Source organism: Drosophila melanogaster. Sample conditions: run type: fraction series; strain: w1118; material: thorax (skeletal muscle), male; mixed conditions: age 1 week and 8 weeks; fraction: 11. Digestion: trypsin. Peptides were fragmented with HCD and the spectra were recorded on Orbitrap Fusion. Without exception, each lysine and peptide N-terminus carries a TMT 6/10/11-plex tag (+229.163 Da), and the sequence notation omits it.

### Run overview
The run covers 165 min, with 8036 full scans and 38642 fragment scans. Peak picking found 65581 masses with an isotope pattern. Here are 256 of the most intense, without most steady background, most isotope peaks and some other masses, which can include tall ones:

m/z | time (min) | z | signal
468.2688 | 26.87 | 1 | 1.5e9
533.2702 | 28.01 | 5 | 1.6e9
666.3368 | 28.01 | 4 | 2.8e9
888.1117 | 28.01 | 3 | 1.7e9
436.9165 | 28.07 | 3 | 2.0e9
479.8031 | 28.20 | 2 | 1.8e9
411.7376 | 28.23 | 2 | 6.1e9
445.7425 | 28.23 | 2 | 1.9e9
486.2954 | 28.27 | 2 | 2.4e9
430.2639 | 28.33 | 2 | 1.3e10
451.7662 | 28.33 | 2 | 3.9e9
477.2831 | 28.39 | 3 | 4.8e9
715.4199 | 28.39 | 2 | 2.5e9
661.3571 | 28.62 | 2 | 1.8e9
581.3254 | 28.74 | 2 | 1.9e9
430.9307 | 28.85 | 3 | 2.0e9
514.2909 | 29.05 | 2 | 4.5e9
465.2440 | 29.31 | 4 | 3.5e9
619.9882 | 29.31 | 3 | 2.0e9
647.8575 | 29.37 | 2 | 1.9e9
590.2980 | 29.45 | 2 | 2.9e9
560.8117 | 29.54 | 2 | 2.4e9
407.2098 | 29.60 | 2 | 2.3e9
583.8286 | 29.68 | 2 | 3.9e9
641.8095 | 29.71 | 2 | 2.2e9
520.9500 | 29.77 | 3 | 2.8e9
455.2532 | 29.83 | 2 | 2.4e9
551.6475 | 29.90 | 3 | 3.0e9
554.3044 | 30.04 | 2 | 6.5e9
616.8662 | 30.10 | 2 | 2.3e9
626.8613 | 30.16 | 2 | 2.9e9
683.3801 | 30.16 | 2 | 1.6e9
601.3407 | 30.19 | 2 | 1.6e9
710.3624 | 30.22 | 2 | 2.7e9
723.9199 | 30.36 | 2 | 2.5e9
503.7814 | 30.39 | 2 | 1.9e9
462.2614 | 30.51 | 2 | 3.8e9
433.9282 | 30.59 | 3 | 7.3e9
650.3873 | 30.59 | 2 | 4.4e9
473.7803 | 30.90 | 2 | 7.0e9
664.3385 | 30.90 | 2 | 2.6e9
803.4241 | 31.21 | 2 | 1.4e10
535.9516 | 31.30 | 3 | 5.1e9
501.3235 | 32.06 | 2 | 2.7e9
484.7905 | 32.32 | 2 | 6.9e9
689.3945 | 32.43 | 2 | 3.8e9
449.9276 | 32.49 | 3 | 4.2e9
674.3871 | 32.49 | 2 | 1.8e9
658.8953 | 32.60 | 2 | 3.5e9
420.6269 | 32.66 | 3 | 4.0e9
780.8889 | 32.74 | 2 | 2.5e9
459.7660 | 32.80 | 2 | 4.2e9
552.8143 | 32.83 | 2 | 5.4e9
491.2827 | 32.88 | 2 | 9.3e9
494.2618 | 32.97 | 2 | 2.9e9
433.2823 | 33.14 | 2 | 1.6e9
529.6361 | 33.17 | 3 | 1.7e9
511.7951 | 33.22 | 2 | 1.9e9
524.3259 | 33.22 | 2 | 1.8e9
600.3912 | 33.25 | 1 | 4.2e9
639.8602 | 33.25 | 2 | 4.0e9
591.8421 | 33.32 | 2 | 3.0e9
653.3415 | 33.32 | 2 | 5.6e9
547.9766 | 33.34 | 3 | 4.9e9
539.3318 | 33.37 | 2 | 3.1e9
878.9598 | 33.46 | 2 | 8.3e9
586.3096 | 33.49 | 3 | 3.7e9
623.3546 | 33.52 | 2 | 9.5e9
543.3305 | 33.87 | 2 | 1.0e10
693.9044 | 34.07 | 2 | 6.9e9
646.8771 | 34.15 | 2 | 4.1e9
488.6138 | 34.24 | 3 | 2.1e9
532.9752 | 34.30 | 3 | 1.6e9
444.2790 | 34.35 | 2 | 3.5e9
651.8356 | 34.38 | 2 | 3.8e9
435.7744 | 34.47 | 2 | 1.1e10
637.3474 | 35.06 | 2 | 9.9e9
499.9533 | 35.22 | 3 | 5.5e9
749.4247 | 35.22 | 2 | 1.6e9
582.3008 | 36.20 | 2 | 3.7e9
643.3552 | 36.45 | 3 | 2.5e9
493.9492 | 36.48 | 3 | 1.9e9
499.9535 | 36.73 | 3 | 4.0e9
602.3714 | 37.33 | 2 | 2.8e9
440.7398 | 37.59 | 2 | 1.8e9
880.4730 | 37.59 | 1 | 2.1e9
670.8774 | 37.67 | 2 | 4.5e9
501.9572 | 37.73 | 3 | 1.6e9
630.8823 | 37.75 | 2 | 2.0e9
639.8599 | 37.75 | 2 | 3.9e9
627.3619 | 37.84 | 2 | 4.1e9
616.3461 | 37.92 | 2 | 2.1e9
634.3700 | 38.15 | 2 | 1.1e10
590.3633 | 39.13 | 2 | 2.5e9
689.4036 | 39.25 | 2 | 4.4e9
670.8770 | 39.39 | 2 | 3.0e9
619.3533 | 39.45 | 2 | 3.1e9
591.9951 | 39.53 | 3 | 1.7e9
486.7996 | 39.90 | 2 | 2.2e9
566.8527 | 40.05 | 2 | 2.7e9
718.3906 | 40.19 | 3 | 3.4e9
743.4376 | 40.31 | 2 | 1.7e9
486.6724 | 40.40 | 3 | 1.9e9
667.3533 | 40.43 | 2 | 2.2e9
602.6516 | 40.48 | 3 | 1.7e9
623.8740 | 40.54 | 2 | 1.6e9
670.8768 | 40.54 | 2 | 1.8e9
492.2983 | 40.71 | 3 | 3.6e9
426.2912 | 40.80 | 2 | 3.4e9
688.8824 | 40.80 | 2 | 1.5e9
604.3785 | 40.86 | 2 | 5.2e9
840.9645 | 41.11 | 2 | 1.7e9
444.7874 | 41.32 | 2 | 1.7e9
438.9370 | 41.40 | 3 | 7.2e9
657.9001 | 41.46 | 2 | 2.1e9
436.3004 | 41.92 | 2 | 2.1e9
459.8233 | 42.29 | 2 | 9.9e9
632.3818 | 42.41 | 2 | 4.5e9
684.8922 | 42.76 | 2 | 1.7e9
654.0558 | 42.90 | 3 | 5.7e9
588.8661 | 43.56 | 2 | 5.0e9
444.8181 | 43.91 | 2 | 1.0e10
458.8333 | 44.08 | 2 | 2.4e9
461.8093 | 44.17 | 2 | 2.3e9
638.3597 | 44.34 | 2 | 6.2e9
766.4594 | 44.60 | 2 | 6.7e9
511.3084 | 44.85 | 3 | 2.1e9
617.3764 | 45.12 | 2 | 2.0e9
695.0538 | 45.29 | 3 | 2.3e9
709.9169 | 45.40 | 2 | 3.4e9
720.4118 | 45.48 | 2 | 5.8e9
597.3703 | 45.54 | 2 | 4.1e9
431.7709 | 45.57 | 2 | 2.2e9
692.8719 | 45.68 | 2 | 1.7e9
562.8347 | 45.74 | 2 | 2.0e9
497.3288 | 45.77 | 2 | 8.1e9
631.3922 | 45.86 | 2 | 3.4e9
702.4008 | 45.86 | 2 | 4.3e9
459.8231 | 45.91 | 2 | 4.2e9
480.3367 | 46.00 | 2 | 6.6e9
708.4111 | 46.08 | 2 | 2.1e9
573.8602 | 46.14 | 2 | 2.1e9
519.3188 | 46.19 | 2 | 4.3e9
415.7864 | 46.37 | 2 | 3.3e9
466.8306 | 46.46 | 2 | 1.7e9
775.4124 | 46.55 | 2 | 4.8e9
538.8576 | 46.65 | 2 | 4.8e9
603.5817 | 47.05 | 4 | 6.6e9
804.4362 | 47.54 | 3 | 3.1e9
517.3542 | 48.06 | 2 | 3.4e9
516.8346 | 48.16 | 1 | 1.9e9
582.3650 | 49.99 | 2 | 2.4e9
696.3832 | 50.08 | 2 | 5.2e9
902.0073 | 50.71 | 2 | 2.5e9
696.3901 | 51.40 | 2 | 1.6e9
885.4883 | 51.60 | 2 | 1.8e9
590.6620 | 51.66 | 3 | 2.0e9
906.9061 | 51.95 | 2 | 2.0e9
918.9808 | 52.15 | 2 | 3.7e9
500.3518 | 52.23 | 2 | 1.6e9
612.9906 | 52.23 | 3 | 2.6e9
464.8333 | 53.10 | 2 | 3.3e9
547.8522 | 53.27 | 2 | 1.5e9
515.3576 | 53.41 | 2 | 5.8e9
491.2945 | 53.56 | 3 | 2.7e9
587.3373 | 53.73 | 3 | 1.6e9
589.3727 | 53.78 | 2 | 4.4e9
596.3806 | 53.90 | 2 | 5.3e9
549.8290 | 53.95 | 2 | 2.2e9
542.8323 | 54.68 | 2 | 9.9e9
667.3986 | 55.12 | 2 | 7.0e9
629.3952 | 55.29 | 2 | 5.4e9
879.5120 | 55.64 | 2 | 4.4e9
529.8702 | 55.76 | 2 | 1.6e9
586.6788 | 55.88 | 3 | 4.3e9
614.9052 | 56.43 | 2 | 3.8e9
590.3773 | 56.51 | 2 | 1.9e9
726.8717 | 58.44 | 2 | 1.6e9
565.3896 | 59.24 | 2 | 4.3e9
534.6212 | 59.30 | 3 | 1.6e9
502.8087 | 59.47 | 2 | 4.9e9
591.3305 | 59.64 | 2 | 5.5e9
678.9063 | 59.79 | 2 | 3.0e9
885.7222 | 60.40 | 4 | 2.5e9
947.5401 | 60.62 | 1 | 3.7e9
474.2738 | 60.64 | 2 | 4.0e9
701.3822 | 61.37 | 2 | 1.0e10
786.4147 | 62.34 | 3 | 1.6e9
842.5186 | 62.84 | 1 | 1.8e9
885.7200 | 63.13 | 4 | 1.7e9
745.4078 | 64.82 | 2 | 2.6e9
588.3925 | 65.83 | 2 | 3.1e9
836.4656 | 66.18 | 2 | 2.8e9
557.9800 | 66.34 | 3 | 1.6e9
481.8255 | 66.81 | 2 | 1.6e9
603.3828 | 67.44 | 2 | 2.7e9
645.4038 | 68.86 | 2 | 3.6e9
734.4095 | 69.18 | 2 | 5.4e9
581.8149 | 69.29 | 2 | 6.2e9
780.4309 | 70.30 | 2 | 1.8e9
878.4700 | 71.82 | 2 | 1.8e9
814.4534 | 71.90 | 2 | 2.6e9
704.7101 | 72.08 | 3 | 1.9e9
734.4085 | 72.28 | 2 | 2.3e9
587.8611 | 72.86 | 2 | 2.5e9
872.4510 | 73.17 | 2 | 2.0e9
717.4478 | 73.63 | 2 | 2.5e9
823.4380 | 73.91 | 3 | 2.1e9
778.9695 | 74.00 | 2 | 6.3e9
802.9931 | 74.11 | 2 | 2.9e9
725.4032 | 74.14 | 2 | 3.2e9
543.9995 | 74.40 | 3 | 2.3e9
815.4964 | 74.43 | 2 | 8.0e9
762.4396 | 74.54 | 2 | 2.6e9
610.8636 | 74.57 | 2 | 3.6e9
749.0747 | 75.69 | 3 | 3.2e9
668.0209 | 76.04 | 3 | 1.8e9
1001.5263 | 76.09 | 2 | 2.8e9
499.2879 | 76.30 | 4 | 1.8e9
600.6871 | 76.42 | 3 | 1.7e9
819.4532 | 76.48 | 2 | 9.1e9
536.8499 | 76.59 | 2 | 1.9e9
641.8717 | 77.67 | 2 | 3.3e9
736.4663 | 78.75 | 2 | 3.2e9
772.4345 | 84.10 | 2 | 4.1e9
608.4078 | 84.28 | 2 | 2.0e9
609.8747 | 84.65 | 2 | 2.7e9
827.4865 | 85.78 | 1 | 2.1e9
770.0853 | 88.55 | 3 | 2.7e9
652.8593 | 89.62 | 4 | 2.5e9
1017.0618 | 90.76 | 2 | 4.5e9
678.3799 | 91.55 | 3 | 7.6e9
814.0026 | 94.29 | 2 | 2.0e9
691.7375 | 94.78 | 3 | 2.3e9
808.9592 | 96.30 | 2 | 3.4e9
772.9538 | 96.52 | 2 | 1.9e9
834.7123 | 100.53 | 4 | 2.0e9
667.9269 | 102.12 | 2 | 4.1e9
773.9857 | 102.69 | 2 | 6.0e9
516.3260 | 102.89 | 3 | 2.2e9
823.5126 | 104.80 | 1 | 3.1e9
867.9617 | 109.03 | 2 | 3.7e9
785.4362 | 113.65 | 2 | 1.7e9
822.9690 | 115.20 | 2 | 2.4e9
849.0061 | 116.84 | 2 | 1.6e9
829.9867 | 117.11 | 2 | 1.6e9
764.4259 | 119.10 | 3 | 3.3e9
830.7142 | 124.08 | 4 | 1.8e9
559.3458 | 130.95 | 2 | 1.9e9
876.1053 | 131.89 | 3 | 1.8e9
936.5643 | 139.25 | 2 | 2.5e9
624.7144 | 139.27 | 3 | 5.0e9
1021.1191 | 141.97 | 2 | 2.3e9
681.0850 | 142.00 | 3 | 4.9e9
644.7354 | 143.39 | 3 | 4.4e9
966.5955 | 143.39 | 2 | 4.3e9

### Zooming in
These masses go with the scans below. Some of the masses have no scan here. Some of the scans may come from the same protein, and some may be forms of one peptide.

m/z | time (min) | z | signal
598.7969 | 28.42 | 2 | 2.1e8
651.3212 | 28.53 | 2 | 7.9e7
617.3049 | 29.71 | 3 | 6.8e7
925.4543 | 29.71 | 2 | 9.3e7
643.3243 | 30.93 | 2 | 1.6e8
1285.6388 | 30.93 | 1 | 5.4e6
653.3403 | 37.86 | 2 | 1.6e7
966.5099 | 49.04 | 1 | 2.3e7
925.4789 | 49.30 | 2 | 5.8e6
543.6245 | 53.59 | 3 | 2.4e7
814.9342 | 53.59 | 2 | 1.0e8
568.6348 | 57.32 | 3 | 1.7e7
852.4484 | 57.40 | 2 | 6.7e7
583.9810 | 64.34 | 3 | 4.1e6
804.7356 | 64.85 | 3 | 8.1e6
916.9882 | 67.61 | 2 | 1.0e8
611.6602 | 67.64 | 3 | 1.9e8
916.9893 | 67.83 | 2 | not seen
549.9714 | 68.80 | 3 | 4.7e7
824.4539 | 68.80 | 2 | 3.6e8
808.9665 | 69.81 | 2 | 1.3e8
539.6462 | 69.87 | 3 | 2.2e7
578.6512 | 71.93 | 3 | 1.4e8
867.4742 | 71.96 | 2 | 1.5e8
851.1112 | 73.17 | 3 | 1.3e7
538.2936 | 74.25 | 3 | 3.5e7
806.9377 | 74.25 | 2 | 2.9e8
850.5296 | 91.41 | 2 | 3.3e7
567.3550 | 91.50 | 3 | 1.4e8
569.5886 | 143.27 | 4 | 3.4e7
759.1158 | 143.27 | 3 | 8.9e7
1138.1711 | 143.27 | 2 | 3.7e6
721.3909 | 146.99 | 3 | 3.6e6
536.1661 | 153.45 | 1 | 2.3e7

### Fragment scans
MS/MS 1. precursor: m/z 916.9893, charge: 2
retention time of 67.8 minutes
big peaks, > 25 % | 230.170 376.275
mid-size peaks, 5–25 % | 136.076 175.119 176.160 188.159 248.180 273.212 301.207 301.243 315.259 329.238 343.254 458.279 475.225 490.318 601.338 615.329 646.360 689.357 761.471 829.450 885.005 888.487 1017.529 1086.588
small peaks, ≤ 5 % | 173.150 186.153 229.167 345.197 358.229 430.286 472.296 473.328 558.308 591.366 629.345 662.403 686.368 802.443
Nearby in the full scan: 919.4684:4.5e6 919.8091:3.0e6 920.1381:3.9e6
Annotation:
376.275,y1 +K
490.318,y2 +N
329.238,b1 +V
458.279,b2 +E
646.360,b4 +ST
888.487,b6 +IE
1017.529,b7 +E
301.243,a1
430.286,a2
136.076,imm Y
230.170,whole tag
Interpretation: VESTIEEYYNK
ID confidence: 0.99
Runners-up: none close

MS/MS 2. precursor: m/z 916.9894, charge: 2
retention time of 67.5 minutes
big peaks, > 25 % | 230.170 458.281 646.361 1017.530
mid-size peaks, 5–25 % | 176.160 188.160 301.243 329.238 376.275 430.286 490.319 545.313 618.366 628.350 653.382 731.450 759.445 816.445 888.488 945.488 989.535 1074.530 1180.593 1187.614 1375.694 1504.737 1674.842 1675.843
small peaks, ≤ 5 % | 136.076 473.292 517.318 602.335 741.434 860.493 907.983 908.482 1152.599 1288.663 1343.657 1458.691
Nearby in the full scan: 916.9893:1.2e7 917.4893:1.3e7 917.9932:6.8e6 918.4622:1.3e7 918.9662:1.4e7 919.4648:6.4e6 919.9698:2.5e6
The same precursor as scan 1 and at about the same time. Shared peaks include scan 1's b1, b2, b4, b6, b7, y1 and y2.
Annotation:
376.275,y1 +K
490.319,y2 +N
653.382,y3 +Y
816.445,y4 +Y
945.488,y5 +E
1074.530,y6 +E
1187.614,y7 +I
1288.663,y8 +T
1375.694,y9 +S
1504.737,y10 +E
329.238,b1 +V
458.281,b2 +E
545.313,b3 +S
646.361,b4 +T
759.445,b5 +I
888.488,b6 +E
1017.530,b7 +E
1180.593,b8 +Y
1343.657,b9 +Y
473.292,y2-NH3
628.350,b4-H2O
741.434,b5-H2O
301.243,a1
430.286,a2
517.318,a3
618.366,a4
731.450,a5
860.493,a6
989.535,a7
1152.599,a8
907.983,p-H2O 2+
908.482,p-NH3 2+
136.076,imm Y
230.170,whole tag
Interpretation: VESTIEEYYNK
ID confidence: 0.99
Runners-up: none close

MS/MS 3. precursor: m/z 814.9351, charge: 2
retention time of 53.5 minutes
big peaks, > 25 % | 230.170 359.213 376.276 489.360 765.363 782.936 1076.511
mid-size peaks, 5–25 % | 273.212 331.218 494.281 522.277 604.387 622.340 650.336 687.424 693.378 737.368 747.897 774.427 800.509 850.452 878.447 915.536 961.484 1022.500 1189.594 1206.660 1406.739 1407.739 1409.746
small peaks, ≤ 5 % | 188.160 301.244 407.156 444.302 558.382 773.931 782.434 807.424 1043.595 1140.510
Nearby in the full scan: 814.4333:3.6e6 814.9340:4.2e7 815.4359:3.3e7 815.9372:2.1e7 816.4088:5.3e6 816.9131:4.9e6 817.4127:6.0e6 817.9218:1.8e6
Annotation:
376.276,y1 +K
489.360,y2 +I
604.387,y3 +D
359.213,b1 +E
522.277,b2 +Y
650.336,b3 +Q
765.363,b4 +D
878.447,b5 +L
1140.510,b7 +M[Oxidation]D
687.424,y4-CH4SO
800.509,y5-CH4SO
915.536,y6-CH4SO
1043.595,y7-CH4SO
1206.660,y8-CH4SO
961.484,b6-CH4SO
1076.511,b7-CH4SO
1189.594,b8-CH4SO
331.218,a1
494.281,a2
622.340,a3
737.368,a4
850.452,a5
782.936,p-CH4SO 2+
407.156,internal YQD
230.170,whole tag
Interpretation: EYQDLM[Oxidation]DIK
ID confidence: 0.99
Runners-up: none close

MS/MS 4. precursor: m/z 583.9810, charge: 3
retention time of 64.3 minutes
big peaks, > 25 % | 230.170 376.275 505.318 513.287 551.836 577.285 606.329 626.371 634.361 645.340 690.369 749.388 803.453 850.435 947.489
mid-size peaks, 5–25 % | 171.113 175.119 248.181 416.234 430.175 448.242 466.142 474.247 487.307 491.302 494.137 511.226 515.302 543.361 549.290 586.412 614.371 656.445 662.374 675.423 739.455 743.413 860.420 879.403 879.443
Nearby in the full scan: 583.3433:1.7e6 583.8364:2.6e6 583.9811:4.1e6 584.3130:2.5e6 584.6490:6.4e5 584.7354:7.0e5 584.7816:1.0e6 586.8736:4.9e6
Annotation:
376.275,y1 +K
505.318,y2 +E
634.361,y3 +E
749.388,y4 +D
850.435,y5 +T
947.489,y6 +P
474.247,y6 2+
448.242,b2 +AM[Oxidation]
577.285,b3 +E
690.369,b4 +L
803.453,b5 +I
487.307,y2-H2O
513.287,b3-CH4SO
626.371,b4-CH4SO
739.455,b5-CH4SO
549.290,a3
662.374,a4
230.170,whole tag
Interpretation: AM[Oxidation]ELIPTDEEK
ID confidence: 0.99
Runners-up: none close

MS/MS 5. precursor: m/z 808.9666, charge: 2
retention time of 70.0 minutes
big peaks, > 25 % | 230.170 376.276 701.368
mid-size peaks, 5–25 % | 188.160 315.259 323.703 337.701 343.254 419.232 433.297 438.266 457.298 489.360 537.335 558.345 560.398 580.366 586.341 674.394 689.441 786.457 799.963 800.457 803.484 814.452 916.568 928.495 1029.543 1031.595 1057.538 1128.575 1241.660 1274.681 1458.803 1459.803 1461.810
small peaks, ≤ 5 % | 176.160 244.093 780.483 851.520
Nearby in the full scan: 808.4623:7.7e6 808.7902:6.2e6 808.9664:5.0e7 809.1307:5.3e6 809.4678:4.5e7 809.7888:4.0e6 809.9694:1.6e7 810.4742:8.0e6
Annotation:
376.276,y1 +K
489.360,y2 +L
560.398,y3 +A
689.441,y4 +E
803.484,y5 +N
916.568,y6 +L
1031.595,y7 +D
1274.681,y9 +NE
343.254,b1 +L
457.298,b2 +N
586.341,b3 +E
701.368,b4 +D
814.452,b5 +L
928.495,b6 +N
1057.538,b7 +E
1128.575,b8 +A
1241.660,b9 +L
786.457,y5-NH3
315.259,a1
558.345,a3
1029.543,a7
799.963,p-H2O 2+
800.457,p-NH3 2+
244.093,internal NE
230.170,whole tag
Interpretation: LNEDLNEALK
ID confidence: 0.99
Runners-up: none close
Looks chimeric with: AHVHYVVTEHGIASLFGK/3 at m/z 808.46, with y2 433.297, b2 438.266, b3 537.335, y3 580.366, b4 674.394, y5 780.483, y6 851.520

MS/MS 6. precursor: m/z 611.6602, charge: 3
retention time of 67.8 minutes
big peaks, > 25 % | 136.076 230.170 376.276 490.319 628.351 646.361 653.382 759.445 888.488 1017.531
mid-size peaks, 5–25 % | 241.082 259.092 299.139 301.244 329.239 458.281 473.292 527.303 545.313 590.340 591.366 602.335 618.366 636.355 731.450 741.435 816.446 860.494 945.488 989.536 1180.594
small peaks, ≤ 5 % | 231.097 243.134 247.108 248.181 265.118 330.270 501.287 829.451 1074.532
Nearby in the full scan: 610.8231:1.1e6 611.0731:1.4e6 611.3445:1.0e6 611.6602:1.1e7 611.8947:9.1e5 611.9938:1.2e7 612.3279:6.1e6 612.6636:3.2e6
Same neutral mass as scan 1, at another charge and at about the same time. The peaks in common include that scan's b1, b2, b4, b6, b7, y1 and y2.
Annotation:
376.276,y1 +K
490.319,y2 +N
653.382,y3 +Y
816.446,y4 +Y
945.488,y5 +E
1074.532,y6 +E
329.239,b1 +V
458.281,b2 +E
545.313,b3 +S
646.361,b4 +T
759.445,b5 +I
888.488,b6 +E
1017.531,b7 +E
1180.594,b8 +Y
473.292,y2-NH3
636.355,y3-NH3
527.303,b3-H2O
628.351,b4-H2O
741.435,b5-H2O
301.244,a1
618.366,a4
731.450,a5
860.494,a6
989.536,a7
231.097,internal EE-CO
241.082,internal EE-H2O
243.134,internal IE
259.092,internal EE
136.076,imm Y
230.170,whole tag
Interpretation: VESTIEEYYNK
ID confidence: 0.99
Runners-up: none close

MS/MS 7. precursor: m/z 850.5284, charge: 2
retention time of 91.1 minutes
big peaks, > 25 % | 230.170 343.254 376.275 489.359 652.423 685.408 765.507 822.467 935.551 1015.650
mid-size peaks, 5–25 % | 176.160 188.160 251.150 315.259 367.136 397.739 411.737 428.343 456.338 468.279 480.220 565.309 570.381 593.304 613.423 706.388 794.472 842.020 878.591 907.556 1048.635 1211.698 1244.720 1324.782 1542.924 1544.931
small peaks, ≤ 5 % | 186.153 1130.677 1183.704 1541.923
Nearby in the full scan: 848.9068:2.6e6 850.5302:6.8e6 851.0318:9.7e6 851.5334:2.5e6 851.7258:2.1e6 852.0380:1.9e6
Annotation:
376.275,y1 +K
489.359,y2 +L
652.423,y3 +Y
765.507,y4 +L
878.591,y5 +L
1015.650,y6 +H
1130.677,y7 +D
1244.720,y8 +N
343.254,b1 +L
456.338,b2 +L
570.381,b3 +N
685.408,b4 +D
822.467,b5 +H
411.737,b5 2+
935.551,b6 +L
468.279,b6 2+
1048.635,b7 +L
1211.698,b8 +Y
1324.782,b9 +L
315.259,a1
428.343,a2
794.472,a5
907.556,a6
1183.704,a8
842.020,p-NH3 2+
251.150,internal HL
367.136,internal NDH
480.220,internal LNDH
230.170,whole tag
Interpretation: LLNDHLLYLK
ID confidence: 0.99
Runners-up: none close

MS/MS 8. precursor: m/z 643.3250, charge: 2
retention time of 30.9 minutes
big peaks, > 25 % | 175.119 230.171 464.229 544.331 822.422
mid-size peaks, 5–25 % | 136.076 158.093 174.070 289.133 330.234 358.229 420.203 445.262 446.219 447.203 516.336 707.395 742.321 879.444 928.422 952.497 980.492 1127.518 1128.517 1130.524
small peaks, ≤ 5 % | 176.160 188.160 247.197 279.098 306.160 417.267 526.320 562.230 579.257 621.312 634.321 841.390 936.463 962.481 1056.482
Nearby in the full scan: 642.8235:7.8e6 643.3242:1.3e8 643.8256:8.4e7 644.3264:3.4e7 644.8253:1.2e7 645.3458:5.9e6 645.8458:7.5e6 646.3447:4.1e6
Annotation:
175.119,y1 +R
306.160,y2 +M
464.229,y4 +GT
579.257,y5 +D
742.321,y6 +Y
841.390,y7 +V
928.422,y8 +S
358.229,b1 +Q
445.262,b2 +S
544.331,b3 +V
707.395,b4 +Y
822.422,b5 +D
879.444,b6 +G
980.492,b7 +T
158.093,y1-NH3
289.133,y2-NH3
446.219,y4-H2O
447.203,y4-NH3
562.230,y5-NH3
526.320,b3-H2O
962.481,b7-H2O
330.234,a1
417.267,a2
516.336,a3
952.497,a7
634.321,p-H2O 2+
279.098,internal YD
136.076,imm Y
230.171,whole tag
Interpretation: QSVYDGTMR
ID confidence: 0.99
Runners-up: none close

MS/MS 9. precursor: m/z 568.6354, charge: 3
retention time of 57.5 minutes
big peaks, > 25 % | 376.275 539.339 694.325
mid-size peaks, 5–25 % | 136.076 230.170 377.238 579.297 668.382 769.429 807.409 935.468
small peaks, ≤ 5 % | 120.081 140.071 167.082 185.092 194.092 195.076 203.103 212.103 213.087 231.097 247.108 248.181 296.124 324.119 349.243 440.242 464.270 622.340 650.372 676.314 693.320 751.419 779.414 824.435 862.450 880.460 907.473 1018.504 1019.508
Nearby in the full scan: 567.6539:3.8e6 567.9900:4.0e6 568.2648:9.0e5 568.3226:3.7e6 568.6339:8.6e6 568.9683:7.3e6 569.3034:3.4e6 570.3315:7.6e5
Annotation:
376.275,y1 +K
539.339,y2 +Y
668.382,y3 +E
769.429,y4 +T
377.238,b1 +F
464.270,b2 +S
579.297,b3 +D
694.325,b4 +D
807.409,b5 +L
935.468,b6 +Q
650.372,y3-H2O
751.419,y4-H2O
880.460,y5-NH3
440.242,y5-H2O 2+
676.314,b4-H2O
1018.504,b7-H2O
349.243,a1
779.414,a5
907.473,a6
203.103,internal TE-CO
213.087,internal TE-H2O
231.097,internal TE
120.081,imm F
136.076,imm Y
230.170,whole tag
1019.508,b7-H2O iso1
Interpretation: FSDDLQTEYK
ID confidence: 0.99
Runners-up: none close

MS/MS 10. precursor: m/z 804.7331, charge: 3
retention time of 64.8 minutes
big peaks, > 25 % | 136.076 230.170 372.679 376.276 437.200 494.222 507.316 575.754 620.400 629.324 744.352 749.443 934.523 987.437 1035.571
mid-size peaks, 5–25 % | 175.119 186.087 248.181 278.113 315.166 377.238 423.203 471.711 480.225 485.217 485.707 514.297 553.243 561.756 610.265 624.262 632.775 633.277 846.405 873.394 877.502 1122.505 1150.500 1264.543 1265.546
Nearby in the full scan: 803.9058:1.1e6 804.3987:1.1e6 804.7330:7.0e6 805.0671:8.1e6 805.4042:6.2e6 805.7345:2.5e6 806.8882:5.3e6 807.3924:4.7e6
Annotation:
376.276,y1 +K
507.316,y2 +M
620.400,y3 +L
749.443,y4 +E
877.502,y5 +Q
934.523,y6 +G
1035.571,y7 +T
377.238,b1 +F
514.297,b2 +H
629.324,b3 +D
315.166,b3 2+
744.352,b4 +D
372.679,b4 2+
873.394,b5 +E
437.200,b5 2+
987.437,b6 +N
494.222,b6 2+
1150.500,b7 +Y
575.754,b7 2+
1264.543,b8 +N
632.775,b8 2+
485.217,b6-H2O 2+
485.707,b6-NH3 2+
624.262,b8-NH3 2+
1122.505,a7
186.087,internal GQ
278.113,internal NY
136.076,imm Y
230.170,whole tag
633.277,b8 2+ iso1
1265.546,b8 iso1
Interpretation: FHDDENYNITGQELMK
ID confidence: 0.99
Runners-up: none close

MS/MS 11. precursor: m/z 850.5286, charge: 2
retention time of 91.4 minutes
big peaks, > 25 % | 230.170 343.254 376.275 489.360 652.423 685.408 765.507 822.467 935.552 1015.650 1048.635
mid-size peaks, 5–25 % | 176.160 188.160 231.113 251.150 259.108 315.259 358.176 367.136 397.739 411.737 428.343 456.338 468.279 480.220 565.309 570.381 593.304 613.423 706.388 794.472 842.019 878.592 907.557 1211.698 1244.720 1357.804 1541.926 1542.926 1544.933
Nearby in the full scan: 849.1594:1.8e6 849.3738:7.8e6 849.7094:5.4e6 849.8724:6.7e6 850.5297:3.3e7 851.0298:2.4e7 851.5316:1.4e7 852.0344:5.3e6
The same precursor as scan 7 and at about the same time. Shared peaks include that scan's b8, y1, y2, y3, y4, y5, y6 and y8.
Annotation:
376.275,y1 +K
489.360,y2 +L
652.423,y3 +Y
765.507,y4 +L
878.592,y5 +L
1015.650,y6 +H
1244.720,y8 +ND
1357.804,y9 +L
343.254,b1 +L
456.338,b2 +L
570.381,b3 +N
685.408,b4 +D
822.467,b5 +H
411.737,b5 2+
935.552,b6 +L
468.279,b6 2+
1048.635,b7 +L
1211.698,b8 +Y
315.259,a1
428.343,a2
794.472,a5
907.557,a6
842.019,p-NH3 2+
251.150,internal HL
367.136,internal NDH
480.220,internal LNDH
230.170,whole tag
Interpretation: LLNDHLLYLK
ID confidence: 0.99
Runners-up: none close

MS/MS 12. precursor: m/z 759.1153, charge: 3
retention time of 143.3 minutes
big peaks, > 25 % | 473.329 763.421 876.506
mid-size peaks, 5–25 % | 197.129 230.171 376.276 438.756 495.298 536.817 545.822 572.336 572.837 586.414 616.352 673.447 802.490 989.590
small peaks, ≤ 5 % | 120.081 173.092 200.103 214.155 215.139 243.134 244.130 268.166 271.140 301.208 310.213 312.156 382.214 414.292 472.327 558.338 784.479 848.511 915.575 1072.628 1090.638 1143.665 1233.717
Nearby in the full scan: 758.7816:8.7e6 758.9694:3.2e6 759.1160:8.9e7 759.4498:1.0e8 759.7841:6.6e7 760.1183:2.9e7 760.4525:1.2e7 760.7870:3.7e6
Annotation:
376.276,y1 +K
473.329,y2 +P
586.414,y3 +L
673.447,y4 +S
802.490,y5 +E
915.575,y6 +L
301.208,b1 +A
414.292,b2 +I
616.352,b4 +SD
763.421,b5 +F
876.506,b6 +L
989.590,b7 +L
1090.638,b8 +T
784.479,y5-H2O
1072.628,b8-H2O
1143.665,b9-H2O
848.511,a6
173.092,internal TA
197.129,internal LT-H2O
200.103,internal AQ
215.139,internal LT
243.134,internal LE
244.130,internal TAA
271.140,internal AAQ
120.081,imm F
230.171,whole tag
Interpretation: AISDFLLTAAQLESLPK
ID confidence: 0.99
Runners-up: none close

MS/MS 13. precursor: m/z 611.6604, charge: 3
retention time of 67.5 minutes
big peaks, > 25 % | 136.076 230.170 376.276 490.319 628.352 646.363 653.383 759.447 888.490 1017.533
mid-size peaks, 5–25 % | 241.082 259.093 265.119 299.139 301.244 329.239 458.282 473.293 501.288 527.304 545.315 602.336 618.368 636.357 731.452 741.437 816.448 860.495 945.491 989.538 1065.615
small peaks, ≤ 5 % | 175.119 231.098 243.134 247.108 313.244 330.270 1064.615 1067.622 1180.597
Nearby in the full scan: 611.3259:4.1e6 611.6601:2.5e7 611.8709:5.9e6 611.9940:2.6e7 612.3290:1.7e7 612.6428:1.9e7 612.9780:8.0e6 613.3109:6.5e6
The same precursor as scan 6 and at about the same time. The peaks in common include that scan's b6, b7, b8, y1, y2, y3, y4 and y5.
Annotation:
376.276,y1 +K
490.319,y2 +N
653.383,y3 +Y
816.448,y4 +Y
945.491,y5 +E
329.239,b1 +V
458.282,b2 +E
545.315,b3 +S
646.363,b4 +T
759.447,b5 +I
888.490,b6 +E
1017.533,b7 +E
1180.597,b8 +Y
473.293,y2-NH3
636.357,y3-NH3
527.304,b3-H2O
628.352,b4-H2O
741.437,b5-H2O
301.244,a1
618.368,a4
731.452,a5
860.495,a6
989.538,a7
231.098,internal EE-CO
241.082,internal EE-H2O
243.134,internal IE
259.093,internal EE
136.076,imm Y
230.170,whole tag
Interpretation: VESTIEEYYNK
ID confidence: 0.99
Runners-up: none close

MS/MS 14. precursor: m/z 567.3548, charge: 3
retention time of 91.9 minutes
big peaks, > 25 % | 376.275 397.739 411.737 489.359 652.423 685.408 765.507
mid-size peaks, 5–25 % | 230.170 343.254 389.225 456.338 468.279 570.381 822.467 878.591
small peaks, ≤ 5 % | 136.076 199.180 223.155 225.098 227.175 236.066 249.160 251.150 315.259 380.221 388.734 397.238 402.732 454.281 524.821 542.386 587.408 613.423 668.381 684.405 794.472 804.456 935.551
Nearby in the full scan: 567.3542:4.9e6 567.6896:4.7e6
The same neutral mass as scan 11, at another charge and at about the same time. Recurring here: scan 11's b5 2+, b6, b6 2+, y1, y2, y3, y4 and y5.
Annotation:
376.275,y1 +K
489.359,y2 +L
652.423,y3 +Y
765.507,y4 +L
878.591,y5 +L
343.254,b1 +L
456.338,b2 +L
570.381,b3 +N
685.408,b4 +D
822.467,b5 +H
411.737,b5 2+
935.551,b6 +L
468.279,b6 2+
524.821,b7 2+ +L
668.381,b4-NH3
804.456,b5-H2O
402.732,b5-H2O 2+
315.259,a1
542.386,a3
794.472,a5
199.180,internal LL-CO
223.155,internal HL-CO
227.175,internal LL
251.150,internal HL
136.076,imm Y
230.170,whole tag
Interpretation: LLNDHLLYLK
ID confidence: 0.99
Runners-up: none close

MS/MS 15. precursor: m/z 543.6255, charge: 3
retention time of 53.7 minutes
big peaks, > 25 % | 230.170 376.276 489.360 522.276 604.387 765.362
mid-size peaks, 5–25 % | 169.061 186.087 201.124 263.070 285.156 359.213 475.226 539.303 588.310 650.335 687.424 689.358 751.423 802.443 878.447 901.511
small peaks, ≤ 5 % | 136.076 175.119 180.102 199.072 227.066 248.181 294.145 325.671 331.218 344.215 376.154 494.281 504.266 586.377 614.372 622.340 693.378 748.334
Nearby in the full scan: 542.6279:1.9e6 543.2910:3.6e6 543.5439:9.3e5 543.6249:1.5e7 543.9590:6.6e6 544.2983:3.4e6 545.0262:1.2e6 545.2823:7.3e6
The same neutral mass as scan 3, in a different charge state and at about the same time. The peaks in common include scan 3's b1, b2, b3, b4, b5, y1, y2 and y3.
Annotation:
376.276,y1 +K
489.360,y2 +I
604.387,y3 +D
751.423,y4 +M[Oxidation]
359.213,b1 +E
522.276,b2 +Y
650.335,b3 +Q
765.362,b4 +D
878.447,b5 +L
586.377,y3-H2O
687.424,y4-CH4SO
504.266,b2-H2O
748.334,b4-NH3
331.218,a1
494.281,a2
622.340,a3
263.070,internal M[Oxidation]D
376.154,internal DLM[Oxidation]
136.076,imm Y
230.170,whole tag
Interpretation: EYQDLM[Oxidation]DIK
ID confidence: 0.99
Runners-up: none close

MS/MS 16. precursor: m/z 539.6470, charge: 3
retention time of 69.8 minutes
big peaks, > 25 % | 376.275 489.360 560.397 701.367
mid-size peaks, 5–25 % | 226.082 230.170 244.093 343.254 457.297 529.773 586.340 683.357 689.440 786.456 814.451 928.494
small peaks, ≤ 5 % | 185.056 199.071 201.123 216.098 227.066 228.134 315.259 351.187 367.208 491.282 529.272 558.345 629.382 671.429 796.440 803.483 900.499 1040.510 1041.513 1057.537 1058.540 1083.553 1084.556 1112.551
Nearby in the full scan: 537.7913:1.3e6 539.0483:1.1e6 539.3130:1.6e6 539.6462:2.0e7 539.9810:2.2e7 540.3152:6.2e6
The same neutral mass as scan 5, at another charge and at about the same time. The peaks in common include scan 5's b5, b6, b7, y1, y2, y3, y4 and y5.
Annotation:
376.275,y1 +K
489.360,y2 +L
560.397,y3 +A
689.440,y4 +E
803.483,y5 +N
343.254,b1 +L
457.297,b2 +N
586.340,b3 +E
701.367,b4 +D
814.451,b5 +L
928.494,b6 +N
1057.537,b7 +E
671.429,y4-H2O
786.456,y5-NH3
683.357,b4-H2O
796.440,b5-H2O
1040.510,b7-NH3
315.259,a1
558.345,a3
900.499,a6
216.098,internal NE-CO
226.082,internal NE-H2O
228.134,internal LN
244.093,internal NE
230.170,whole tag
1041.513,b7-NH3 iso1
1058.540,b7 iso1
Interpretation: LNEDLNEALK
ID confidence: 0.99
Runners-up: none close

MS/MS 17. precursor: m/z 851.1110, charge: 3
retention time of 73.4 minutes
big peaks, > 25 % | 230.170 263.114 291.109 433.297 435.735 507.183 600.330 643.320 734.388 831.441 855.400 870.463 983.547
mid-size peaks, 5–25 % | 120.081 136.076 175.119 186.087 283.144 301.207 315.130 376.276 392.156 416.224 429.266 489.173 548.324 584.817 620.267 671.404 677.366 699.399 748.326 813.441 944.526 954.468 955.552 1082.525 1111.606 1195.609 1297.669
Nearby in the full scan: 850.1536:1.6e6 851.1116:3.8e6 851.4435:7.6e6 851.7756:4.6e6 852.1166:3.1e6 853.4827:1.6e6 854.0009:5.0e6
Annotation:
376.276,y1 +K
433.297,y2 +G
548.324,y3 +D
677.366,y4 +E
734.388,y5 +G
831.441,y6 +P
416.224,y6 2+
944.526,y7 +L
301.207,b1 +A
429.266,b2 +Q
600.330,b4 +GN
699.399,b5 +V
813.441,b6 +N
870.463,b7 +G
983.547,b8 +I
1111.606,b9 +Q
1297.669,b11 +GE
671.404,a5
955.552,a8
186.087,internal QG
315.130,internal QGE
120.081,imm F
136.076,imm Y
230.170,whole tag
Interpretation: AQGNVNGIQGEYFLPGEDGK
ID confidence: 0.99
Runners-up: none close

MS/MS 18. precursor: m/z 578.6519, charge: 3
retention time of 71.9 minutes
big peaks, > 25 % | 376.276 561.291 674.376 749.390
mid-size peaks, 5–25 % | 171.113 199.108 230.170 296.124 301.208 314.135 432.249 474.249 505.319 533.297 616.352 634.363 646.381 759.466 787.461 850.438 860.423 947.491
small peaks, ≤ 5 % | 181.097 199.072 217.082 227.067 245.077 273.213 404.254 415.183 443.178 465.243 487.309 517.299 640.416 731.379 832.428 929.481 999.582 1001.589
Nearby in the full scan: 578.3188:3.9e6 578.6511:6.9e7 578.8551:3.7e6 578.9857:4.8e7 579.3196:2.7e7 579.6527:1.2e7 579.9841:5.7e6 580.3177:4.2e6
Compared with scan 4, this peptide measures about 15.99 Da lighter. Shared peaks include scan 4's y1, y2, y3, y4, y5, y6 and y6 2+. Shifted by that mass: that scan's b2 to 432.249, b3 to 561.291, b4 to 674.376, b5 to 787.461.
Annotation:
376.276,y1 +K
505.319,y2 +E
634.363,y3 +E
749.390,y4 +D
850.438,y5 +T
947.491,y6 +P
474.249,y6 2+
301.208,b1 +A
432.249,b2 +M
561.291,b3 +E
674.376,b4 +L
787.461,b5 +I
487.309,y2-H2O
616.352,y3-H2O
731.379,y4-H2O
832.428,y5-H2O
929.481,y6-H2O
465.243,y6-H2O 2+
273.213,a1
404.254,a2
533.297,a3
646.381,a4
759.466,a5
171.113,internal PT-CO
181.097,internal PT-H2O
199.072,internal TD-H2O
199.108,internal PT
217.082,internal TD
227.067,internal DE-H2O
245.077,internal DE
296.124,internal PTD-H2O
314.135,internal PTD
443.178,internal PTDE
230.170,whole tag
Interpretation: AMELIPTDEEK
ID confidence: 0.99
Runners-up: none close

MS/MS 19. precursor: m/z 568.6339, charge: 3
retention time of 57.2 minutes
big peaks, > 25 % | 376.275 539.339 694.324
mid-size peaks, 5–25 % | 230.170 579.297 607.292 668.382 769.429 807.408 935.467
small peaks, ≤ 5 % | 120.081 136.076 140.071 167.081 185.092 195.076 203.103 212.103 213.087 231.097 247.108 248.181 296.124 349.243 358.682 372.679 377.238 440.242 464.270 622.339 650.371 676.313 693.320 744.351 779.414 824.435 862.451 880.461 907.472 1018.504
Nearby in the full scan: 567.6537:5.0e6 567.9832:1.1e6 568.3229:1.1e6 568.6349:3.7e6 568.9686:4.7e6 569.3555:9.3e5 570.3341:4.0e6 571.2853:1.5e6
Same precursor as scan 9 and at about the same time. Shared peaks include scan 9's b3, b4, b5, b6, y1, y2, y3 and y4.
Annotation:
376.275,y1 +K
539.339,y2 +Y
668.382,y3 +E
769.429,y4 +T
377.238,b1 +F
464.270,b2 +S
579.297,b3 +D
694.324,b4 +D
807.408,b5 +L
935.467,b6 +Q
650.371,y3-H2O
880.461,y5-NH3
440.242,y5-H2O 2+
676.313,b4-H2O
1018.504,b7-H2O
349.243,a1
779.414,a5
907.472,a6
203.103,internal TE-CO
213.087,internal TE-H2O
231.097,internal TE
120.081,imm F
136.076,imm Y
230.170,whole tag
Interpretation: FSDDLQTEYK
ID confidence: 0.99
Runners-up: none close

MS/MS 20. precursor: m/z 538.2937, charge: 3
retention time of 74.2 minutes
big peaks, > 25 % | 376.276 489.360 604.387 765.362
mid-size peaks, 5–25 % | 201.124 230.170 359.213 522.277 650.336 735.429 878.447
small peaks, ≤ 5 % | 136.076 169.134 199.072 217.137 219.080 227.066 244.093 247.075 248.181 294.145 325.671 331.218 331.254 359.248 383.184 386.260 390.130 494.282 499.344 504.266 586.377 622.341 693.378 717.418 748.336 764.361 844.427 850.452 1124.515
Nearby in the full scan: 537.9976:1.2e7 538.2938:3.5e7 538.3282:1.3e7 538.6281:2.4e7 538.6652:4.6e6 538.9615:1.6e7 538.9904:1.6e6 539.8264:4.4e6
Compared with scan 15, this peptide measures about 16.00 Da lighter. Shared peaks include that scan's b1, b2, b3, b4, b5, y1, y2 and y3. Moved by the same mass: that scan's y4 to 735.429.
Annotation:
376.276,y1 +K
489.360,y2 +I
604.387,y3 +D
735.429,y4 +M
359.213,b1 +E
522.277,b2 +Y
650.336,b3 +Q
765.362,b4 +D
878.447,b5 +L
1124.515,b7 +MD
359.248,y1-NH3
586.377,y3-H2O
717.418,y4-H2O
504.266,b2-H2O
748.336,b4-NH3
331.218,a1
494.282,a2
622.341,a3
850.452,a5
219.080,internal MD-CO
244.093,internal QD
247.075,internal MD
136.076,imm Y
230.170,whole tag
Interpretation: EYQDLMDIK
ID confidence: 0.99
Runners-up: none close

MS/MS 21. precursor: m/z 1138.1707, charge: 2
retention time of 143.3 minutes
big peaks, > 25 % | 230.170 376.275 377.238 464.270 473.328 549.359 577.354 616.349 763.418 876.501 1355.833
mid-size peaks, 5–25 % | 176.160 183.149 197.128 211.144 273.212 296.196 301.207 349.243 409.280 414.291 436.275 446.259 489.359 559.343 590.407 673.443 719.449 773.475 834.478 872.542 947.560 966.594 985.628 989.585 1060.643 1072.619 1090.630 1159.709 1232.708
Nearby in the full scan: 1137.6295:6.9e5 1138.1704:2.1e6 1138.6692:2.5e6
Same neutral mass as scan 12, at another charge and at about the same time. Shared peaks include scan 12's b4, b5, b6, b7, b8, y1, y2 and y4.
Annotation:
376.275,y1 +K
473.328,y2 +P
673.443,y4 +SL
301.207,b1 +A
414.291,b2 +I
616.349,b4 +SD
763.418,b5 +F
876.501,b6 +L
989.585,b7 +L
1090.630,b8 +T
1232.708,b10 +AA
1072.619,b8-H2O
273.212,a1
230.170,whole tag
Interpretation: AISDFLLTAAQLESLPK
ID confidence: 0.99
Runners-up: none close

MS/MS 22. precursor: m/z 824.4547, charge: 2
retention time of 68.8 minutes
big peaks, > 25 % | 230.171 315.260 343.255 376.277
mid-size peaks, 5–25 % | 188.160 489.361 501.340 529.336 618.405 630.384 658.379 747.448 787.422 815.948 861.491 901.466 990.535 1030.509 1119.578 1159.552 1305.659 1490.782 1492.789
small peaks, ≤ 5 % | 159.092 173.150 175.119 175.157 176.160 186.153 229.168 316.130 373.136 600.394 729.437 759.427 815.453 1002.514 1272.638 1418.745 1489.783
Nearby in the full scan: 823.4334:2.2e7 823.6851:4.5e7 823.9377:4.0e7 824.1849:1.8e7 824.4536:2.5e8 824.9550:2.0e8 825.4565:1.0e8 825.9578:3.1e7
Annotation:
376.277,y1 +K
489.361,y2 +L
618.405,y3 +E
747.448,y4 +E
861.491,y5 +N
990.535,y6 +E
1119.578,y7 +E
1305.659,y8 +W
343.255,b1 +L
529.336,b2 +W
658.379,b3 +E
787.422,b4 +E
901.466,b5 +N
1030.509,b6 +E
1159.552,b7 +E
1272.638,b8 +L
600.394,y3-H2O
729.437,y4-H2O
315.260,a1
501.340,a2
630.384,a3
759.427,a4
1002.514,a6
815.453,p-H2O 2+
815.948,p-NH3 2+
316.130,internal WE
373.136,internal EEN
159.092,imm W
230.171,whole tag
Interpretation: LWEENEELK
ID confidence: 0.99
Runners-up: none close

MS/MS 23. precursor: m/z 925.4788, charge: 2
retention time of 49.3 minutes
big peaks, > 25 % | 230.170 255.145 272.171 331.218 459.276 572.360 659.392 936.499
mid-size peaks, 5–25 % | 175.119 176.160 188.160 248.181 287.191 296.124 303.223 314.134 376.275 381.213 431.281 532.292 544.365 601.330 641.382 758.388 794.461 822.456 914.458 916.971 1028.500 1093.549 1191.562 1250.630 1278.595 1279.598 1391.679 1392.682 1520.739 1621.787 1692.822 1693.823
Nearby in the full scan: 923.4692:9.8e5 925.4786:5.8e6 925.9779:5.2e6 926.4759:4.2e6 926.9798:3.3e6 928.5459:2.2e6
Annotation:
175.119,y1 +R
272.171,y2 +P
601.330,y5 +LSE
914.458,y8 +PSE
1028.500,y9 +N
1191.562,y10 +Y
1278.595,y11 +S
1391.679,y12 +I
331.218,b1 +T
459.276,b2 +Q
572.360,b3 +I
659.392,b4 +S
822.456,b5 +Y
936.499,b6 +N
255.145,y2-NH3
641.382,b4-H2O
303.223,a1
431.281,a2
544.365,a3
794.461,a5
916.971,p-NH3 2+
296.124,internal PSE-H2O
314.134,internal PSE
230.170,whole tag
1279.598,y11 iso1
1392.682,y12 iso1
Interpretation: TQISYNPSELSEPR
ID confidence: 0.99
Runners-up: none close

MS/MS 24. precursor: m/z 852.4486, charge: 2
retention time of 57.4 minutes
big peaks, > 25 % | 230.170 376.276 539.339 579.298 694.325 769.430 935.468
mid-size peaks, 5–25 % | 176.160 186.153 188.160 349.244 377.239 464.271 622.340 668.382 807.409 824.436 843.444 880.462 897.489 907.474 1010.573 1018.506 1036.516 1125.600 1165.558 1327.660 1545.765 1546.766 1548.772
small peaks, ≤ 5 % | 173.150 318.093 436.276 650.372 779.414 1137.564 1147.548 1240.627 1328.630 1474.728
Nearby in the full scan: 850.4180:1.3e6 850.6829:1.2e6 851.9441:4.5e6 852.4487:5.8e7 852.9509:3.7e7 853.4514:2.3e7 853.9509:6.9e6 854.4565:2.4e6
Same neutral mass as scan 9, at another charge and at about the same time. The peaks in common include that scan's b3, b4, b5, b6, y1, y2, y3 and y4.
Annotation:
376.276,y1 +K
539.339,y2 +Y
668.382,y3 +E
769.430,y4 +T
897.489,y5 +Q
1010.573,y6 +L
1125.600,y7 +D
1240.627,y8 +D
1327.660,y9 +S
377.239,b1 +F
464.271,b2 +S
579.298,b3 +D
694.325,b4 +D
807.409,b5 +L
935.468,b6 +Q
1036.516,b7 +T
1165.558,b8 +E
1328.630,b9 +Y
650.372,y3-H2O
880.462,y5-NH3
1018.506,b7-H2O
1147.548,b8-H2O
349.244,a1
436.276,a2
779.414,a5
907.474,a6
1137.564,a8
843.444,p-H2O 2+
318.093,internal SDD
230.170,whole tag
Interpretation: FSDDLQTEYK
ID confidence: 0.99
Runners-up: none close

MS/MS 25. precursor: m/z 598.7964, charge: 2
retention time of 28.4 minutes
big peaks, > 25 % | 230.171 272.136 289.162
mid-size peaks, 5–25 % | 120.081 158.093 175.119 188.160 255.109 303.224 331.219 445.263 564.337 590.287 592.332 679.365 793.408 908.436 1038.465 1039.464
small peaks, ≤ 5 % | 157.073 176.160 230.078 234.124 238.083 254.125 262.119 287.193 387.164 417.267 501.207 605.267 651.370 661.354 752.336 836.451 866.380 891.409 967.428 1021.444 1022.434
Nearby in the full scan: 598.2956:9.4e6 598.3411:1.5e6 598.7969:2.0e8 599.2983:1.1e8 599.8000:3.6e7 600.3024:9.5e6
Annotation:
175.119,y1 +R
289.162,y2 +N
605.267,y5 +SND
752.336,y6 +F
866.380,y7 +N
331.219,b1 +T
445.263,b2 +N
592.332,b3 +F
679.365,b4 +S
793.408,b5 +N
908.436,b6 +D
158.093,y1-NH3
272.136,y2-NH3
387.164,y3-NH3
501.207,y4-NH3
661.354,b4-H2O
891.409,b6-NH3
303.224,a1
417.267,a2
564.337,a3
651.370,a4
590.287,p-NH3 2+
230.078,internal ND
234.124,internal NF-CO
262.119,internal NF
120.081,imm F
230.171,whole tag
Interpretation: TNFSNDNR
ID confidence: 0.99
Runners-up: none close

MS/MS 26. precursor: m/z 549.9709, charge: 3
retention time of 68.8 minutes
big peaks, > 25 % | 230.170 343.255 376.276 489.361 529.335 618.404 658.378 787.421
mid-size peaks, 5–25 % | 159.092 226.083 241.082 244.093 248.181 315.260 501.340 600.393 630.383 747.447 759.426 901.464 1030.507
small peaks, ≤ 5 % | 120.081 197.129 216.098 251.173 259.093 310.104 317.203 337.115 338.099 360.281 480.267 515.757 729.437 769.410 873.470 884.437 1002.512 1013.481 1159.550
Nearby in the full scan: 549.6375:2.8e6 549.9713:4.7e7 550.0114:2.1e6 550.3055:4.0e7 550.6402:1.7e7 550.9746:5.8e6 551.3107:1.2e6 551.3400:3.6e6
Same neutral mass as scan 22, in a different charge state and at about the same time. The peaks in common include scan 22's b4, b5, b6, b7, y1, y2, y3 and y4.
Annotation:
376.276,y1 +K
489.361,y2 +L
618.404,y3 +E
747.447,y4 +E
343.255,b1 +L
529.335,b2 +W
658.378,b3 +E
787.421,b4 +E
901.464,b5 +N
1030.507,b6 +E
1159.550,b7 +E
600.393,y3-H2O
729.437,y4-H2O
769.410,b4-H2O
884.437,b5-NH3
1013.481,b6-NH3
315.260,a1
501.340,a2
630.383,a3
759.426,a4
873.470,a5
1002.512,a6
216.098,internal EN-CO
226.083,internal EN-H2O
241.082,internal EE-H2O
244.093,internal EN
259.093,internal EE
159.092,imm W
230.170,whole tag
Interpretation: LWEENEELK
ID confidence: 0.99
Runners-up: none close

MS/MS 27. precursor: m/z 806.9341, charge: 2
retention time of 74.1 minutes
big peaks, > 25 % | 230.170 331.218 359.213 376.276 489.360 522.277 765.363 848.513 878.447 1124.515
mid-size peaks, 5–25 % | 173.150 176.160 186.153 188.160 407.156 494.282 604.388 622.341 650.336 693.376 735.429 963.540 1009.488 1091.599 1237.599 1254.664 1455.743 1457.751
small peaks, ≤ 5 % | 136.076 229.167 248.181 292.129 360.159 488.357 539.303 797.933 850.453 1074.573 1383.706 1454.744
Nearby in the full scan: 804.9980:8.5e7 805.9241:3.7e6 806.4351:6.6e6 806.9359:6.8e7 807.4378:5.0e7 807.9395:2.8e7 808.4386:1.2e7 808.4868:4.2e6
Same neutral mass as scan 20, in a different charge state and at about the same time. The peaks in common include that scan's b3, b4, b5, b7, y1, y2, y3 and y4.
Annotation:
376.276,y1 +K
489.360,y2 +I
604.388,y3 +D
735.429,y4 +M
848.513,y5 +L
963.540,y6 +D
1091.599,y7 +Q
1254.664,y8 +Y
359.213,b1 +E
522.277,b2 +Y
650.336,b3 +Q
765.363,b4 +D
878.447,b5 +L
1009.488,b6 +M
1124.515,b7 +D
1237.599,b8 +I
1074.573,y7-NH3
331.218,a1
494.282,a2
622.341,a3
850.453,a5
797.933,p-H2O 2+
292.129,internal YQ
360.159,internal DLM
407.156,internal YQD
136.076,imm Y
230.170,whole tag
Interpretation: EYQDLMDIK
ID confidence: 0.99
Runners-up: none close

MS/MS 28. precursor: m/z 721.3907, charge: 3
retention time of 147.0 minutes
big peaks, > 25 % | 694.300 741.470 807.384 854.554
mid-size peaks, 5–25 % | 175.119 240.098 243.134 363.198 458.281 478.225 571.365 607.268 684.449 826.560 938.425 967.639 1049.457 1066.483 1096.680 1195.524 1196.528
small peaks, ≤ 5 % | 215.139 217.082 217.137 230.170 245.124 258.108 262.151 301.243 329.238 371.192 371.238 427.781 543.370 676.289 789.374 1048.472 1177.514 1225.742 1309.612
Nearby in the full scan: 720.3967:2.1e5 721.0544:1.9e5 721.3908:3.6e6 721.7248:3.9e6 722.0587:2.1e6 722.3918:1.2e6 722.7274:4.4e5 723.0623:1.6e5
Annotation:
175.119,y1 +R
262.151,y2 +S
363.198,y3 +T
478.225,y4 +D
607.268,y5 +E
694.300,y6 +S
807.384,y7 +L
938.425,y8 +M
1066.483,y9 +Q
1195.524,y10 +E
329.238,b1 +V
458.281,b2 +E
571.365,b3 +L
684.449,b4 +L
741.470,b5 +G
854.554,b6 +I
967.639,b7 +L
1096.680,b8 +E
245.124,y2-NH3
676.289,y6-H2O
789.374,y7-H2O
1048.472,y9-H2O
1049.457,y9-NH3
1177.514,y10-H2O
301.243,a1
543.370,a3
826.560,a6
215.139,internal EL-CO
217.082,internal SE
240.098,internal EQ-H2O
243.134,internal EL
258.108,internal EQ
371.192,internal LEQ
230.170,whole tag
1196.528,y10 iso1
Interpretation: VELLGILEQMLSEDTSR
ID confidence: 0.99
Runners-up: none close

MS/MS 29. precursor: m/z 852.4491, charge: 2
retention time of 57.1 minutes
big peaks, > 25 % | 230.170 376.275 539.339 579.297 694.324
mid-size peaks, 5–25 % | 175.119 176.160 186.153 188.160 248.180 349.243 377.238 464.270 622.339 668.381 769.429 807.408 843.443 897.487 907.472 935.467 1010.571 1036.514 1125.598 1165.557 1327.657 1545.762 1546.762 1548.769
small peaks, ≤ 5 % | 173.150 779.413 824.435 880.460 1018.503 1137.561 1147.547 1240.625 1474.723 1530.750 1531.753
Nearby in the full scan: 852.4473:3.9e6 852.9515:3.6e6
Same neutral mass as scan 9, in a different charge state and at about the same time. Shared peaks include scan 9's b3, b4, b5, b6, y1, y2, y3 and y4.
Annotation:
376.275,y1 +K
539.339,y2 +Y
668.381,y3 +E
769.429,y4 +T
897.487,y5 +Q
1010.571,y6 +L
1125.598,y7 +D
1240.625,y8 +D
1327.657,y9 +S
377.238,b1 +F
464.270,b2 +S
579.297,b3 +D
694.324,b4 +D
807.408,b5 +L
935.467,b6 +Q
1036.514,b7 +T
1165.557,b8 +E
880.460,y5-NH3
1018.503,b7-H2O
1147.547,b8-H2O
349.243,a1
779.413,a5
907.472,a6
1137.561,a8
843.443,p-H2O 2+
230.170,whole tag
Interpretation: FSDDLQTEYK
ID confidence: 0.99
Runners-up: none close

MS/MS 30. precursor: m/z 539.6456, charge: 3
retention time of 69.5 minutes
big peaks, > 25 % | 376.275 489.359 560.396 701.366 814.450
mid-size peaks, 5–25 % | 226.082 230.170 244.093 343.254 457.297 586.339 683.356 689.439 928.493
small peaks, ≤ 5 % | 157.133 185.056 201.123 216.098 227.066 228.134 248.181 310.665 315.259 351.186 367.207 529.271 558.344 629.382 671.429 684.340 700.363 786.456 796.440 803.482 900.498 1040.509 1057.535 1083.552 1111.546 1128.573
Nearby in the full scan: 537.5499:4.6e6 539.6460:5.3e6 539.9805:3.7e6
Same neutral mass as scan 5, in a different charge state and at about the same time. Recurring here: that scan's b6, b7, b8, y1, y2, y3, y4 and y5.
Annotation:
376.275,y1 +K
489.359,y2 +L
560.396,y3 +A
689.439,y4 +E
803.482,y5 +N
343.254,b1 +L
457.297,b2 +N
586.339,b3 +E
701.366,b4 +D
814.450,b5 +L
928.493,b6 +N
1057.535,b7 +E
1128.573,b8 +A
671.429,y4-H2O
786.456,y5-NH3
683.356,b4-H2O
684.340,b4-NH3
796.440,b5-H2O
1040.509,b7-NH3
1111.546,b8-NH3
315.259,a1
558.344,a3
900.498,a6
216.098,internal NE-CO
226.082,internal NE-H2O
228.134,internal LN
244.093,internal NE
230.170,whole tag
Interpretation: LNEDLNEALK
ID confidence: 0.99
Runners-up: none close

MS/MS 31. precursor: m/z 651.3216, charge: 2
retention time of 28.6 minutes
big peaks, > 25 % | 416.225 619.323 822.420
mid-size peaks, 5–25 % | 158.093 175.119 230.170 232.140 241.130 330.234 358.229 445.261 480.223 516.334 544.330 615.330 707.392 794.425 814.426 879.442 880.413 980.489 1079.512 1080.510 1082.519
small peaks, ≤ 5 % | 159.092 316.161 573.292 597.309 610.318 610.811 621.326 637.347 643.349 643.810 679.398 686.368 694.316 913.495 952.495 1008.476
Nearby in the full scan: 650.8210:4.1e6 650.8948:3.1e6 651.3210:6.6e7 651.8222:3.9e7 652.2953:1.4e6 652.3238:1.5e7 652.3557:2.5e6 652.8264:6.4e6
Compared with scan 8, this peptide measures about 15.99 Da heavier. The peaks in common include scan 8's b1, b2, b3, b4, b5, b6, b7 and y1. Shifted by that mass: that scan's y4 to 480.223.
Annotation:
175.119,y1 +R
480.223,y4 +GTM[Oxidation]
358.229,b1 +Q
445.261,b2 +S
544.330,b3 +V
707.392,b4 +Y
822.420,b5 +D
879.442,b6 +G
980.489,b7 +T
158.093,y1-NH3
416.225,y4-CH4SO
694.316,y6-CH4SO
880.413,y8-CH4SO
330.234,a1
516.334,a3
679.398,a4
794.425,a5
952.495,a7
619.323,p-CH4SO 2+
230.170,whole tag
Interpretation: QSVYDGTM[Oxidation]R
ID confidence: 0.99
Runners-up: none close

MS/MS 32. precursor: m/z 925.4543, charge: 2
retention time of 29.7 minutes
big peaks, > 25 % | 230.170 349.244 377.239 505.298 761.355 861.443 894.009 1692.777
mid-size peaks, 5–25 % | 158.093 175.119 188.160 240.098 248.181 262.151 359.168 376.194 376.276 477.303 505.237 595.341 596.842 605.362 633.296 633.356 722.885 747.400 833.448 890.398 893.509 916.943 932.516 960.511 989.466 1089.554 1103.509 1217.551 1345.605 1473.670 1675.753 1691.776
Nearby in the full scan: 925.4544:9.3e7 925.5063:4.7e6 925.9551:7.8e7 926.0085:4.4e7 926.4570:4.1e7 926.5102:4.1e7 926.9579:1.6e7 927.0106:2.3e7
Annotation:
175.119,y1 +R
262.151,y2 +S
376.194,y3 +N
505.237,y4 +E
633.296,y5 +Q
761.355,y6 +Q
890.398,y7 +E
989.466,y8 +V
1103.509,y9 +N
1217.551,y10 +N
1345.605,y11 +Q
1473.670,y12 +Q
377.239,b1 +F
505.298,b2 +Q
633.356,b3 +Q
747.400,b4 +N
861.443,b5 +N
960.511,b6 +V
1089.554,b7 +E
158.093,y1-NH3
359.168,y3-NH3
349.244,a1
477.303,a2
605.362,a3
833.448,a5
932.516,a6
916.943,p-NH3 2+
230.170,whole tag
Interpretation: FQQNNVEQQENSR
ID confidence: 0.99
Runners-up: none close

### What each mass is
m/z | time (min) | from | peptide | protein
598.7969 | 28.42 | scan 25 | TNFSNDNR | gag
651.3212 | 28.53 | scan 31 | QSVYDGTM[Oxidation]R | shot
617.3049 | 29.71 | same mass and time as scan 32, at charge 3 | FQQNNVEQQENSR | gag
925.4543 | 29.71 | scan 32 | FQQNNVEQQENSR | gag
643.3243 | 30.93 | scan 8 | QSVYDGTMR | shot
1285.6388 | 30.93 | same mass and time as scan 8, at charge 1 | QSVYDGTMR | shot
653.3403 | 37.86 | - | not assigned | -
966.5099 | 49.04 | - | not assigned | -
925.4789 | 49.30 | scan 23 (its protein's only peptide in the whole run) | TQISYNPSELSEPR | Glutaminyl-peptide cyclotransferase (Q0GT94) (rests on one peptide)
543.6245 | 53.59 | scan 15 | EYQDLM[Oxidation]DIK | Lam
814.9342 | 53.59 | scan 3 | EYQDLM[Oxidation]DIK | Lam
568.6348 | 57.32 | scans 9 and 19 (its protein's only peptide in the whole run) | FSDDLQTEYK | spidey (rests on one peptide)
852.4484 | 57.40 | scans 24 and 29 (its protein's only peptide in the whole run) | FSDDLQTEYK | spidey (rests on one peptide)
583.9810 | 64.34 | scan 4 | AM[Oxidation]ELIPTDEEK | shot
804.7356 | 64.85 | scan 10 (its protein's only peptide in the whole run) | FHDDENYNITGQELMK | RE24176p (Q8IMF4) (rests on one peptide)
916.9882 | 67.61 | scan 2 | VESTIEEYYNK | gag
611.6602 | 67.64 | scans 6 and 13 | VESTIEEYYNK | gag
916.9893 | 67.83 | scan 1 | VESTIEEYYNK | gag
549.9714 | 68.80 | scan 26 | LWEENEELK | Lam
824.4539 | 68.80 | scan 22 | LWEENEELK | Lam
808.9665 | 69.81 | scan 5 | LNEDLNEALK | Lam
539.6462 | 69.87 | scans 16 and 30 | LNEDLNEALK | Lam
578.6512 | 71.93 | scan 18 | AMELIPTDEEK | shot
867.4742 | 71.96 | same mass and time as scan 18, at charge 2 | AMELIPTDEEK | shot
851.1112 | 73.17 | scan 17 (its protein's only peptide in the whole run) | AQGNVNGIQGEYFLPGEDGK | Cpr60D (rests on one peptide)
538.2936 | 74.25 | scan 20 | EYQDLMDIK | Lam
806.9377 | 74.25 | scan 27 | EYQDLMDIK | Lam
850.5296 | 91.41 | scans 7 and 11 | LLNDHLLYLK | shot
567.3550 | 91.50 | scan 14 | LLNDHLLYLK | shot
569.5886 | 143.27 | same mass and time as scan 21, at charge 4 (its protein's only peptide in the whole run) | AISDFLLTAAQLESLPK | ZnT49B (rests on one peptide)
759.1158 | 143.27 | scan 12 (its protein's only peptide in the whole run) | AISDFLLTAAQLESLPK | ZnT49B (rests on one peptide)
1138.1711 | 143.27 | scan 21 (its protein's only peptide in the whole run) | AISDFLLTAAQLESLPK | ZnT49B (rests on one peptide)
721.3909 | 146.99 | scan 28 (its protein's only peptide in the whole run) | VELLGILEQMLSEDTSR | LP04613p (Q9VDL4) (rests on one peptide)
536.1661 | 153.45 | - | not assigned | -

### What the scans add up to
- Scans 1, 2, 6, 13, 25 and 32: 3 peptides of Gag protein (gag, Q9NHF8). These scans cover residues 109-119, 206-213 and 231-243 of its 311 residues.
- Scans 3, 5, 15, 16, 20, 22, 26, 27 and 30: 3 peptides of Lamin Dm0 (Lam, P08928). These scans cover residues 132-140, 181-190 and 381-389 of its 622 residues.
- Scans 4, 7, 8, 11, 14, 18 and 31: 3 peptides of Short stop, isoform H (shot, A1Z9J3). These scans cover residues 6686-6696, 7914-7922 and 8339-8348 of its 8805 residues.